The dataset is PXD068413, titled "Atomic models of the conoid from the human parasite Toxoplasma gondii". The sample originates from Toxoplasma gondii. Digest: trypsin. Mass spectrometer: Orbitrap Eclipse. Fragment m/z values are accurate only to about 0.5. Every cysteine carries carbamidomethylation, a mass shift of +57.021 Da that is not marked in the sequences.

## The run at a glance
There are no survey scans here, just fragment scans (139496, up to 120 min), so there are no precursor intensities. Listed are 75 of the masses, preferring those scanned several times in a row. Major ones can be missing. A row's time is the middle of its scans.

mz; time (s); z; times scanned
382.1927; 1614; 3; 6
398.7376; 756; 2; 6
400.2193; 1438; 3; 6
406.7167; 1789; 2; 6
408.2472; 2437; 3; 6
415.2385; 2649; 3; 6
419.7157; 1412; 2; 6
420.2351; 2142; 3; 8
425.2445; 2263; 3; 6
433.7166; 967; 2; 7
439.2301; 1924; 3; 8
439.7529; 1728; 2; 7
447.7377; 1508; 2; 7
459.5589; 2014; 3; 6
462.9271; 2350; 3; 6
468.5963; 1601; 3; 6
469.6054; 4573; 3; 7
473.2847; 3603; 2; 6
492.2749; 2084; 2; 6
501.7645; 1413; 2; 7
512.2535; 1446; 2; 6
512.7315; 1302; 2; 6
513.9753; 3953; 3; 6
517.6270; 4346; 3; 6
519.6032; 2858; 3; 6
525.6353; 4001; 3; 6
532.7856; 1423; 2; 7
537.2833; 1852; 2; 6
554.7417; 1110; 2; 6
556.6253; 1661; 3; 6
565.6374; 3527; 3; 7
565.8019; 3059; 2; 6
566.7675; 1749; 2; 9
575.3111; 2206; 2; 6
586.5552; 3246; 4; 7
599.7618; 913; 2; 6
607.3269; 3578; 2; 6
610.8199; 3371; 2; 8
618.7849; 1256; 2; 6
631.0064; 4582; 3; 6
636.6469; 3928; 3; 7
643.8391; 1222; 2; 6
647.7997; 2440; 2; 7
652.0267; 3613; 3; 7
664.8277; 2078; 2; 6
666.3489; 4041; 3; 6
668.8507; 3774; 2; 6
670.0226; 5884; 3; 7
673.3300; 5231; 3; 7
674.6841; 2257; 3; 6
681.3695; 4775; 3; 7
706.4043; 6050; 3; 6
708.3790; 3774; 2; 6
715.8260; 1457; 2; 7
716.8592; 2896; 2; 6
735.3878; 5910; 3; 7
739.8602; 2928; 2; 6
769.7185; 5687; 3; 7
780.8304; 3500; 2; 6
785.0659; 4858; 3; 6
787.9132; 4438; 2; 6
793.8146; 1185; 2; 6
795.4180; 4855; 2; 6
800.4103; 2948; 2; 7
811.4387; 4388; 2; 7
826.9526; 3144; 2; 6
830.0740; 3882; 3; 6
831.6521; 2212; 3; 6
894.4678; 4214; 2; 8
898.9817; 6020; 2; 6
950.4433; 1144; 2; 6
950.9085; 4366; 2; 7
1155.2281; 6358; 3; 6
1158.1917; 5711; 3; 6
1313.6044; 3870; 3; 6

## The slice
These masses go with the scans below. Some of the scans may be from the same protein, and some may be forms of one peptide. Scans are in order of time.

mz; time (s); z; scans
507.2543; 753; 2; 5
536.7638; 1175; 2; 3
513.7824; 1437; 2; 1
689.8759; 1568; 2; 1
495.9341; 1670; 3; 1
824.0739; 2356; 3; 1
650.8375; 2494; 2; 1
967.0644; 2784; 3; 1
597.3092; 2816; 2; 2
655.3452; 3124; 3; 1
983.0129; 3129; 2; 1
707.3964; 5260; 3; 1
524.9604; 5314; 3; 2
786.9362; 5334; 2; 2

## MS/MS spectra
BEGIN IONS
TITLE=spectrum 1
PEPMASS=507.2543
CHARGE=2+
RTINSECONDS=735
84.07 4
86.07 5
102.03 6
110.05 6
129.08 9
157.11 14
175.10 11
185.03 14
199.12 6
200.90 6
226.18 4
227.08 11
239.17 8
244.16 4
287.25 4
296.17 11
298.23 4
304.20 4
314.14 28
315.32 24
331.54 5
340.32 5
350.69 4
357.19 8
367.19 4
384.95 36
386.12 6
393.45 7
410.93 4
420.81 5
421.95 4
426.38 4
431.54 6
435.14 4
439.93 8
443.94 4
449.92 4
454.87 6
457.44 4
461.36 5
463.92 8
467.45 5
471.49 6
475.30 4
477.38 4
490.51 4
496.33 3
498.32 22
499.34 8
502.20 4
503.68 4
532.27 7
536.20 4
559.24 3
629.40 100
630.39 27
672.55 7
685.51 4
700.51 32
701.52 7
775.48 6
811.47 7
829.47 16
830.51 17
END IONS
What each peak is: 175.10 is y(1), 461.36 is y(4), 532.27 is y(5), 629.40 is y(6), 700.51 is y(7), 829.47 is y(8), 185.03 is b(2), 314.14 is b(3), 384.95 is b(4), 296.17 is b(3)-H2O, 367.19 is b(4)-H2O, 357.19 is a(4), 157.11 is a(2) or y(1)-H2O, 498.32 is parent-H2O^2+, 386.12 is b(4) 13C, 630.39 is y(6) 13C, 701.52 is y(7) 13C
Rank 1: SPEAPAASQR
Estimated confidence: near certain
Protein: Transmembrane protein (TGME49_285210, S8GQS8)

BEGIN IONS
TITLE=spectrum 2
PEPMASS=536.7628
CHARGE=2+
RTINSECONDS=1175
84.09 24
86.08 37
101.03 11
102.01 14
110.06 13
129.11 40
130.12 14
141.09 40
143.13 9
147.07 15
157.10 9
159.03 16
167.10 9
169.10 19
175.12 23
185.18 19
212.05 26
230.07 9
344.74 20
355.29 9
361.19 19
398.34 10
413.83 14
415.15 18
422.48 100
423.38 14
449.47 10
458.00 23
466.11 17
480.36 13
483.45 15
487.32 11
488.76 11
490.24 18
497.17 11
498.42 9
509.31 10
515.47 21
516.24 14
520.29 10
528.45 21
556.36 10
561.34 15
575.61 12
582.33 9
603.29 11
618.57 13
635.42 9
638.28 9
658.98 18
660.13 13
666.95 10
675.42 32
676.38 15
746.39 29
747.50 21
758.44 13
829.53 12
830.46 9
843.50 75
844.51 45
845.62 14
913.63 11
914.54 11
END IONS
What each peak is: 175.12 is y(1), 361.19 is y(2), 490.24 is y(3), 561.34 is y(4), 675.42 is y(5), 746.39 is y(6), 843.50 is y(7), 422.48 is y(7)^2+, 230.07 is b(3), 398.34 is b(5), 157.10 is y(1)-H2O, 141.09 is b(2)-H2O, 212.05 is b(3)-H2O, 676.38 is y(5) 13C, 844.51 is y(7) 13C
Rank 1: ASAPANAEWR
Estimated confidence: near certain
Protein: Transmembrane protein (TGME49_285210, S8GQS8)

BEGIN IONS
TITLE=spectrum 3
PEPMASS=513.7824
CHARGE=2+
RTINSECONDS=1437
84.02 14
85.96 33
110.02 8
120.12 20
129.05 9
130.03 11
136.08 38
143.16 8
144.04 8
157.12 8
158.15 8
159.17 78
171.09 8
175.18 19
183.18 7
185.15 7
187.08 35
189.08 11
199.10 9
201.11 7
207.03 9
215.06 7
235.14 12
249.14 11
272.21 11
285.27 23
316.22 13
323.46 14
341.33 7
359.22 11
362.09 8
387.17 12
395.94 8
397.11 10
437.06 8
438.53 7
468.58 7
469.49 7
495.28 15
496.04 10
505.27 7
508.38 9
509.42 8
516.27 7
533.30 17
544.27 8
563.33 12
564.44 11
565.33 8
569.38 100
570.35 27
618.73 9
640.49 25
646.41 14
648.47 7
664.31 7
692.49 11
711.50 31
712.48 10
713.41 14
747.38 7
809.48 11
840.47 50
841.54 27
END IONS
What each peak is: 175.18 is y(1), 272.21 is y(2), 359.22 is y(3), 569.38 is y(5), 285.27 is y(5)^2+, 640.49 is y(6), 711.50 is y(7), 840.47 is y(8), 187.08 is b(2), 316.22 is b(3), 387.17 is b(4), 157.12 is y(1)-H2O, 341.33 is y(3)-H2O, 159.17 is a(2), 85.96 is imm. L/I, 570.35 is y(5) 13C, 712.48 is y(7) 13C, 841.54 is y(8) 13C
Rank 1: SVEAAPLSPR
Estimated confidence: near certain
Protein: Transmembrane protein (TGME49_285210, S8GQS8)

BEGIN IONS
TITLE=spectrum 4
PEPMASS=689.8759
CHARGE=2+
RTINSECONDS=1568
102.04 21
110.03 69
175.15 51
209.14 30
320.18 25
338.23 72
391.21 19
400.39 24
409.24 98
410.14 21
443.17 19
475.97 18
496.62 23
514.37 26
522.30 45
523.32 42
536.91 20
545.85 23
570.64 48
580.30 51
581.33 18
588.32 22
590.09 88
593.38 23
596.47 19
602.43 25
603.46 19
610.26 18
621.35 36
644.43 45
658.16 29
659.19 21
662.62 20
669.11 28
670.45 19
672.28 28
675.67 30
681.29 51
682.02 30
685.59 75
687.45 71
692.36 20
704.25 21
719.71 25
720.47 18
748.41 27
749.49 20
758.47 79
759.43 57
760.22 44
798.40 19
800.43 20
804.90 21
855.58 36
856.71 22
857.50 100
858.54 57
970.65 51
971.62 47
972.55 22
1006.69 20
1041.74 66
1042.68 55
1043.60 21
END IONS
What each peak is: 175.15 is y(1), 687.45 is y(6), 758.47 is y(7), 857.50 is y(8), 970.65 is y(9), 1041.74 is y(10), 590.09 is y(11)^2+, 338.23 is b(3), 409.24 is b(4), 522.30 is b(5), 621.35 is b(6), 692.36 is b(7), 320.18 is b(3)-H2O, 391.21 is b(4)-H2O, 593.38 is a(6), 681.29 is parent-H2O^2+, 110.03 is imm. H, 410.14 is b(4) 13C, 858.54 is y(8) 13C, 1042.68 is y(10) 13C
Rank 1: SLHALVAPGETQR
Estimated confidence: near certain
Protein: Transmembrane protein (TGME49_285210, S8GQS8)

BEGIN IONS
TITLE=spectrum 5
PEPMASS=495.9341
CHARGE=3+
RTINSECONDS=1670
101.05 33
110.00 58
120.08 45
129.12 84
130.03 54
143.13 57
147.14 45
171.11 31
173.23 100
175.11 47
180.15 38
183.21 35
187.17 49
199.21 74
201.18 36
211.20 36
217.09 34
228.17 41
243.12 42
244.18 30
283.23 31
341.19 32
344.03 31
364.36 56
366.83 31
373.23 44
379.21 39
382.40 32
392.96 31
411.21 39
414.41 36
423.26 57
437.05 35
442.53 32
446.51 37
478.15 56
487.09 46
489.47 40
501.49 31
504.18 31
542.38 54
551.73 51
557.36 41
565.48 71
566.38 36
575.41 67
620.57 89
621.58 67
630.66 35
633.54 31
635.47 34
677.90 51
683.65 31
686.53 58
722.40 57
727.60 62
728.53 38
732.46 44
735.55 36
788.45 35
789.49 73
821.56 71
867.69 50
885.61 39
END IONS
What each peak is: no ion series assigned
Rank 1: unidentified

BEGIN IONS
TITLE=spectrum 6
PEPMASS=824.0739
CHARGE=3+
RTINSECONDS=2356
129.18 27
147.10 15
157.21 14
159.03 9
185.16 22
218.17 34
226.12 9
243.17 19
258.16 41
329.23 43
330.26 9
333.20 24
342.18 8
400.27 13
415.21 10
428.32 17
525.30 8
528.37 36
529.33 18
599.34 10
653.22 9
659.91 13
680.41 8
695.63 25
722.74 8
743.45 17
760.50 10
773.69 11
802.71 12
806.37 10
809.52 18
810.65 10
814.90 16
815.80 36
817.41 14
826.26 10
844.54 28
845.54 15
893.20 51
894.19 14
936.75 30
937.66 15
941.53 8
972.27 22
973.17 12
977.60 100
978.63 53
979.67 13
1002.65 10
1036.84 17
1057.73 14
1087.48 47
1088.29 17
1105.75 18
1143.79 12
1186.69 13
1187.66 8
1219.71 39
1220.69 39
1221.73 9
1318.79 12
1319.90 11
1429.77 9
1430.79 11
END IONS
What each peak is: 743.45 is y(6), 1057.73 is y(9), 1186.69 is y(10), 722.74 is y(12)^2+, 893.20 is y(15)^2+, 936.75 is y(16)^2+, 1036.84 is y(18)^2+, 1087.48 is y(19)^2+, 1143.79 is y(20)^2+, 185.16 is b(2), 599.34 is b(6), 157.21 is a(2) or y(1)-H2O, 528.37 is y(4) or b(5), 844.54 is y(7) or y(14)^2+, 972.27 is b(18)^2+ or y(17)^2+, 1187.66 is y(10) 13C
Rank 1: LAITEASPEDEKENVTSQPQQR
Estimated confidence: near certain
Protein: Transmembrane protein (TGME49_285210, S8GQS8)

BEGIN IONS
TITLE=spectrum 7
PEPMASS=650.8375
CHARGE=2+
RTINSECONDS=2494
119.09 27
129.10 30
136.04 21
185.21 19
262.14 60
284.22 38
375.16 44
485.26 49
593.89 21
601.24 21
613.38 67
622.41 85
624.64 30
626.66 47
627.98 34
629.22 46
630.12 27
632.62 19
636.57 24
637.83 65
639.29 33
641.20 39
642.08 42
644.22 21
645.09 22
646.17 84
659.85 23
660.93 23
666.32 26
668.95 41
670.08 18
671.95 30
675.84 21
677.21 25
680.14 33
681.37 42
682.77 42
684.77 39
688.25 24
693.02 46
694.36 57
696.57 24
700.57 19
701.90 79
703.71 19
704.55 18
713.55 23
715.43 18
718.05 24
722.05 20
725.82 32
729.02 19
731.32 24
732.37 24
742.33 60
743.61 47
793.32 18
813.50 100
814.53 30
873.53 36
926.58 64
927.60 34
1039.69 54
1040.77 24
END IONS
What each peak is: 485.26 is y(5), 613.38 is y(6), 742.33 is y(7), 813.50 is y(8), 926.58 is y(9), 1039.69 is y(10), 262.14 is b(2), 375.16 is b(3), 688.25 is b(6), 642.08 is parent-H2O^2+, 814.53 is y(8) 13C, 927.60 is y(9) 13C, 1040.77 is y(10) 13C
Rank 1: TCLLAEQPGVGR
Estimated confidence: near certain
Protein: Transmembrane protein (TGME49_285210, S8GQS8)

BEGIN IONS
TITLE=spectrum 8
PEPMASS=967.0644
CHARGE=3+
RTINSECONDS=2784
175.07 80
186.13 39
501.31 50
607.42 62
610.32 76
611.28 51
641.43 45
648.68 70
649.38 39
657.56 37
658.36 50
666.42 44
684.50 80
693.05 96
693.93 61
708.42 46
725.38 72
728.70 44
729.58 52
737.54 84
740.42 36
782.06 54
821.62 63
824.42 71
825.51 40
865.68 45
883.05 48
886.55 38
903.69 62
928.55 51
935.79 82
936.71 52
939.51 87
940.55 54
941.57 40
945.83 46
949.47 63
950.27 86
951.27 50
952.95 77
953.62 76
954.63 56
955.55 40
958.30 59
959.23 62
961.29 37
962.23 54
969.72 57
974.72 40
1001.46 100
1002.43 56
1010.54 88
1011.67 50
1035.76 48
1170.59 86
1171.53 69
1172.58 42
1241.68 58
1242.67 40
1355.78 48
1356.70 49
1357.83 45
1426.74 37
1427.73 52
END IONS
What each peak is: 175.07 is y(1), 610.32 is y(5), 725.38 is y(6), 824.42 is y(7), 939.51 is y(8), 1010.54 is y(9), 1170.59 is y(10), 1241.68 is y(11), 1355.78 is y(12), 1426.74 is y(13), 186.13 is b(2), 666.42 is b(13)^2+, 737.54 is b(15)^2+, 865.68 is b(18)^2+, 961.29 is parent-H2O^3+, 825.51 is y(7) 13C, 940.55 is y(8) 13C, 1011.67 is y(9) 13C, 1171.53 is y(10) 13C, 1242.67 is y(11) 13C, 1356.70 is y(12) 13C
Rank 1: QGEAHGADHDPDTAAANACADVDAFGCR
Estimated confidence: near certain
Protein: Transmembrane protein (TGME49_285210, S8GQS8)

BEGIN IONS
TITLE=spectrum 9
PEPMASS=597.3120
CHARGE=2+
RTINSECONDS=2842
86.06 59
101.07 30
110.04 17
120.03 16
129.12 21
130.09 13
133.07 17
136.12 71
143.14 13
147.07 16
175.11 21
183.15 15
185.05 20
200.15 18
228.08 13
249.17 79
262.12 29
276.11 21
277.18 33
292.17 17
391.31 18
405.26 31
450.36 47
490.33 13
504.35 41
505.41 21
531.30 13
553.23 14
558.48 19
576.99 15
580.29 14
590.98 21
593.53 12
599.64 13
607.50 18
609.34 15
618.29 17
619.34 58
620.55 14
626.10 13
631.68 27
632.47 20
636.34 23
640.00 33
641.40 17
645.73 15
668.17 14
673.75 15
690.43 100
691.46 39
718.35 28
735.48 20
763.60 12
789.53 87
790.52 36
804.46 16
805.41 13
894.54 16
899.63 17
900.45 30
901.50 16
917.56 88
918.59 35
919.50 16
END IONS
What each peak is: 175.11 is y(1), 262.12 is y(2), 391.31 is y(3), 619.34 is y(5), 690.43 is y(6), 789.53 is y(7), 917.56 is y(8), 277.18 is b(2), 405.26 is b(3), 249.17 is a(2), 504.35 is y(4) or b(4), 136.12 is imm. Y, 691.46 is y(6) 13C, 790.52 is y(7) 13C, 918.59 is y(8) 13C
Rank 1: LYQVADLESR
Estimated confidence: near certain
Protein: Transmembrane protein (TGME49_285210, S8GQS8)

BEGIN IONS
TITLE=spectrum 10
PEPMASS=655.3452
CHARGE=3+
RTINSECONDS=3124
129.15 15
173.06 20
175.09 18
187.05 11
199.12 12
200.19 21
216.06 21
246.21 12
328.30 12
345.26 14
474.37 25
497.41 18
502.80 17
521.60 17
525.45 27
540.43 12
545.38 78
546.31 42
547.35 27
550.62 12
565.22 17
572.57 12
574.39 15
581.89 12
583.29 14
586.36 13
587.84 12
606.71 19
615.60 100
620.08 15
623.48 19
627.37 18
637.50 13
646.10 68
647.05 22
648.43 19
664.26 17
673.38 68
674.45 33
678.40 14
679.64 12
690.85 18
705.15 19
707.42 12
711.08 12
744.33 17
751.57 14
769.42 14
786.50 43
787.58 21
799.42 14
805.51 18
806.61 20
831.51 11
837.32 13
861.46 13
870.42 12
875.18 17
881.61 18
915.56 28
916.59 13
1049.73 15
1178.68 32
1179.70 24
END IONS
What each peak is: 175.09 is y(1), 246.21 is y(2), 345.26 is y(3), 474.37 is y(4), 545.38 is y(5), 673.38 is y(6), 786.50 is y(7), 915.56 is y(8), 875.18 is y(15)^2+, 678.40 is b(6), 806.61 is b(7), 1049.73 is b(9), 525.45 is b(9)^2+, 1178.68 is b(10), 646.10 is b(11)^2+, 328.30 is y(3)-NH3, 199.12 is b(2)-NH3, 637.50 is b(11)-H2O^2+, 674.45 is y(6) 13C, 787.58 is y(7) 13C, 916.59 is y(8) 13C, 1179.70 is b(10) 13C
Rank 1: SQVLHLQNEELQAEVAR
Estimated confidence: near certain
Protein: Transmembrane protein (TGME49_285210, S8GQS8)

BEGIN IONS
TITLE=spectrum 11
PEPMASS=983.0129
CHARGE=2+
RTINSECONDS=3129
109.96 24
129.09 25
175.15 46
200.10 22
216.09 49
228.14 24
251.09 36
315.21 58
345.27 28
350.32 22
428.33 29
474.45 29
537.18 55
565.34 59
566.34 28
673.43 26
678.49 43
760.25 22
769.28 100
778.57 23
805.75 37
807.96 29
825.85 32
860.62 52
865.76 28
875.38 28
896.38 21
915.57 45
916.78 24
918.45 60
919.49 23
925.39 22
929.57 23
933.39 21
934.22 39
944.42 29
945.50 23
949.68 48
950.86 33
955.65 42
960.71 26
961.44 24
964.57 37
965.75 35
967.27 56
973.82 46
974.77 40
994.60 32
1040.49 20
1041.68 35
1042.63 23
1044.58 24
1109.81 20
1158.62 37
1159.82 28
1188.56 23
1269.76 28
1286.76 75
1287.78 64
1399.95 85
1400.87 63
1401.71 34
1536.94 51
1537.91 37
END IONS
What each peak is: 175.15 is y(1), 345.27 is y(3), 474.45 is y(4), 673.43 is y(6), 915.57 is y(8), 1044.58 is y(9), 1158.62 is y(10), 1286.76 is y(11), 1399.95 is y(12), 1536.94 is y(13), 769.28 is y(13)^2+, 875.38 is y(15)^2+, 216.09 is b(2), 315.21 is b(3), 428.33 is b(4), 565.34 is b(5), 678.49 is b(6), 228.14 is y(2)-H2O, 1269.76 is y(11)-NH3, 778.57 is a(7), 973.82 is parent-H2O^2+, 566.34 is b(5) 13C, 1287.78 is y(11) 13C, 1400.87 is y(12) 13C, 1537.91 is y(13) 13C
Rank 1: SQVLHLQNEELQAEVAR picked at isotope +1
Estimated confidence: very likely
Other possibilities: SQVLHLQ(+0.98)NEELQAEVAR (long shot); SQVLHLQN(+0.98)EELQAEVAR (long shot)
Protein: Transmembrane protein (TGME49_285210, S8GQS8)

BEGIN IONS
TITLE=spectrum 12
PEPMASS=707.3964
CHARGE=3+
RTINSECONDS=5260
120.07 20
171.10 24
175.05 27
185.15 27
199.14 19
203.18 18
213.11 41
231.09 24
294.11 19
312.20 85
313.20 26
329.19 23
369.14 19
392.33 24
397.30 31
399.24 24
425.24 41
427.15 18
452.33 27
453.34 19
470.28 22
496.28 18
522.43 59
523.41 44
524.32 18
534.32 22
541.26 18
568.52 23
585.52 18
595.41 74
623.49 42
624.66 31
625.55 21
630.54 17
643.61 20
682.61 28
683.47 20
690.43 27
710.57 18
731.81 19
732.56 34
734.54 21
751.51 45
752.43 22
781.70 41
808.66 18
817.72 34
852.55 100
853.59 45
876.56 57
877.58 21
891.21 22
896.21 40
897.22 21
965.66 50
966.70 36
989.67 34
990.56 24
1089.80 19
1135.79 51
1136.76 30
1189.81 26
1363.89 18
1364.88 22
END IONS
What each peak is: 312.20 is y(2), 425.24 is y(3), 522.43 is y(4), 623.49 is y(5), 751.51 is y(6), 852.55 is y(7), 965.66 is y(8), 1135.79 is y(10), 568.52 is y(10)^2+, 1363.89 is y(12), 682.61 is y(12)^2+, 781.70 is y(14)^2+, 896.21 is y(17)^2+, 231.09 is b(2), 734.54 is y(6)-NH3, 470.28 is b(5)-H2O, 541.26 is b(6)-H2O, 203.18 is a(2), 213.11 is b(2)-H2O or y(3)^2+, 752.43 is y(6) 13C, 853.59 is y(7) 13C, 966.70 is y(8) 13C, 1136.76 is y(10) 13C
Rank 1: ETVGTAVVDLGLLTQTPLHR
Estimated confidence: near certain
Protein: Transmembrane protein (TGME49_285210, S8GQS8)

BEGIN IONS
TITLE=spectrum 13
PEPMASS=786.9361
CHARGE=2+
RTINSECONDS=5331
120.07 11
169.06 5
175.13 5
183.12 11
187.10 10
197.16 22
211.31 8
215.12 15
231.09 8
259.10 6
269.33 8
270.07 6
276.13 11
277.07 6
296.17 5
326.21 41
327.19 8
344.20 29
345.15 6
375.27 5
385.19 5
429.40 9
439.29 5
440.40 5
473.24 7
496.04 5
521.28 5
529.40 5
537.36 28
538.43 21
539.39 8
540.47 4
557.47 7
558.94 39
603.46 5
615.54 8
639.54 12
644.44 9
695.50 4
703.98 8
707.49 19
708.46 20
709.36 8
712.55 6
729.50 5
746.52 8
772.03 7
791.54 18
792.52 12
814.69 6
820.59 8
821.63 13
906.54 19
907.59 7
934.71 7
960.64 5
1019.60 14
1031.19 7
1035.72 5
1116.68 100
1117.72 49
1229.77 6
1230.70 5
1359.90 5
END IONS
What each peak is: 175.13 is y(1), 276.13 is y(2), 557.47 is y(5), 644.44 is y(6), 791.54 is y(7), 906.54 is y(8), 1019.60 is y(9), 1116.68 is y(10), 558.94 is y(10)^2+, 1229.77 is y(11), 615.54 is y(11)^2+, 215.12 is b(2), 344.20 is b(3), 259.10 is y(2)-NH3, 197.16 is b(2)-H2O, 326.21 is b(3)-H2O, 439.29 is b(4)-H2O, 537.36 is b(5)-NH3, 187.10 is a(2), 429.40 is a(4), 639.54 is a(6), 120.07 is imm. F, 792.52 is y(7) 13C, 907.59 is y(8) 13C, 1117.72 is y(10) 13C, 1230.70 is y(11) 13C
Rank 1: LTELPIDFSPLATR
Estimated confidence: near certain
Protein: Transmembrane protein (TGME49_285210, S8GQS8)

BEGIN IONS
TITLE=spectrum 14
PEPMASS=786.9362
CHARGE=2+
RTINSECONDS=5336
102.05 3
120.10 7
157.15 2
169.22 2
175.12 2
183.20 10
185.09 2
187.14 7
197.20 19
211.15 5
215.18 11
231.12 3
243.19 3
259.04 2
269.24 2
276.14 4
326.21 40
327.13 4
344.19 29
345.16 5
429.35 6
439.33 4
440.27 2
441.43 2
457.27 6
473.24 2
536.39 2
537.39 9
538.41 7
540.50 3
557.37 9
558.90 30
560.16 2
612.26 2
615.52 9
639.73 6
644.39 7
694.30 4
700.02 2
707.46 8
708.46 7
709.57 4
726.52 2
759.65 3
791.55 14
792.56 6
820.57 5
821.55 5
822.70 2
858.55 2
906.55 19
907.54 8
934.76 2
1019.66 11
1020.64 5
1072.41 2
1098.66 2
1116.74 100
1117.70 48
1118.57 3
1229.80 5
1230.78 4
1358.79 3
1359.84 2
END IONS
The same precursor as scan 13 and at about the same time. The peaks in common include that scan's y(6), y(7), y(8), y(9), y(10), y(10)^2+, y(11) and y(11)^2+.
What each peak is: 175.12 is y(1), 276.14 is y(2), 557.37 is y(5), 644.39 is y(6), 791.55 is y(7), 906.55 is y(8), 1019.66 is y(9), 1116.74 is y(10), 558.90 is y(10)^2+, 1229.80 is y(11), 615.52 is y(11)^2+, 1358.79 is y(12), 215.18 is b(2), 344.19 is b(3), 457.27 is b(4), 157.15 is y(1)-H2O, 1098.66 is y(10)-H2O, 197.20 is b(2)-H2O, 326.21 is b(3)-H2O, 439.33 is b(4)-H2O, 536.39 is b(5)-H2O, 537.39 is b(5)-NH3, 187.14 is a(2), 429.35 is a(4), 120.10 is imm. F, 792.56 is y(7) 13C, 907.54 is y(8) 13C, 1020.64 is y(9) 13C, 1117.70 is y(10) 13C, 1230.78 is y(11) 13C, 1359.84 is y(12) 13C
Rank 1: LTELPIDFSPLATR
Estimated confidence: near certain
Protein: Transmembrane protein (TGME49_285210, S8GQS8)

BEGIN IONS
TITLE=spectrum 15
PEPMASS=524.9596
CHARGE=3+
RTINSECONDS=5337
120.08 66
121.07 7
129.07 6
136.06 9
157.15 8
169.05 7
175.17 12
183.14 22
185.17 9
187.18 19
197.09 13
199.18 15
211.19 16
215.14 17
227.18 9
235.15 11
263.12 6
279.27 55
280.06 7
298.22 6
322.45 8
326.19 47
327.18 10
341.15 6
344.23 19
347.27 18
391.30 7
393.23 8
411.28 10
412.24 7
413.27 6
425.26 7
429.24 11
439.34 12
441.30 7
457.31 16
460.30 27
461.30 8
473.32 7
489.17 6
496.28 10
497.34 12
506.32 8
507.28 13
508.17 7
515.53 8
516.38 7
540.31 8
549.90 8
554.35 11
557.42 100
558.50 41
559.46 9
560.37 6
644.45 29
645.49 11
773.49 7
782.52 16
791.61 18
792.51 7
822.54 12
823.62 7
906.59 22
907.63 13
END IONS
Same neutral mass as scan 13, at another charge and at about the same time. The peaks in common include that scan's b(2), b(3), y(1), y(5), y(6), y(7) and y(8).
What each peak is: 175.17 is y(1), 347.27 is y(3), 460.30 is y(4), 557.42 is y(5), 279.27 is y(5)^2+, 644.45 is y(6), 791.61 is y(7), 906.59 is y(8), 215.14 is b(2), 344.23 is b(3), 457.31 is b(4), 554.35 is b(5), 782.52 is b(7), 157.15 is y(1)-H2O, 540.31 is y(5)-NH3, 773.49 is y(7)-H2O, 549.90 is y(10)-H2O^2+, 197.09 is b(2)-H2O, 326.19 is b(3)-H2O, 439.34 is b(4)-H2O, 187.18 is a(2), 120.08 is imm. F, 461.30 is y(4) 13C, 558.50 is y(5) 13C, 645.49 is y(6) 13C, 792.51 is y(7) 13C, 907.63 is y(8) 13C
Rank 1: LTELPIDFSPLATR
Estimated confidence: near certain
Protein: Transmembrane protein (TGME49_285210, S8GQS8)

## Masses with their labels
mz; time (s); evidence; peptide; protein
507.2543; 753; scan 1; SPEAPAASQR; Transmembrane protein (S8GQS8)
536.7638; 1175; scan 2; ASAPANAEWR; Transmembrane protein (S8GQS8)
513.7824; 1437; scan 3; SVEAAPLSPR; Transmembrane protein (S8GQS8)
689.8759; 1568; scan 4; SLHALVAPGETQR; Transmembrane protein (S8GQS8)
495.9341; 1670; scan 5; no label; -
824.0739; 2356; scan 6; LAITEASPEDEKENVTSQPQQR; Transmembrane protein (S8GQS8)
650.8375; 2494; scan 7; TCLLAEQPGVGR; Transmembrane protein (S8GQS8)
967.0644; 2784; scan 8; QGEAHGADHDPDTAAANACADVDAFGCR; Transmembrane protein (S8GQS8)
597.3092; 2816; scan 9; LYQVADLESR; Transmembrane protein (S8GQS8)
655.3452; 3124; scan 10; SQVLHLQNEELQAEVAR; Transmembrane protein (S8GQS8)
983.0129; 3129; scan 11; SQVLHLQNEELQAEVAR picked at isotope +1; Transmembrane protein (S8GQS8)
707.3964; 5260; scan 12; ETVGTAVVDLGLLTQTPLHR; Transmembrane protein (S8GQS8)
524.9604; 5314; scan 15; LTELPIDFSPLATR; Transmembrane protein (S8GQS8)
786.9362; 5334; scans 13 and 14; LTELPIDFSPLATR; Transmembrane protein (S8GQS8)

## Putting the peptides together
- Scans 1, 2, 3, 4, 6, 7, 8, 9, 10, 11, 12, 13, 14 and 15: 11 peptides of Transmembrane protein (TGME49_285210, S8GQS8). These scans cover residues 114-141, 185-194, 307-319, 351-362, 432-445, 574-605, 816-835, 882-891, 1033-1049 and 1084-1093 of its 1261 residues.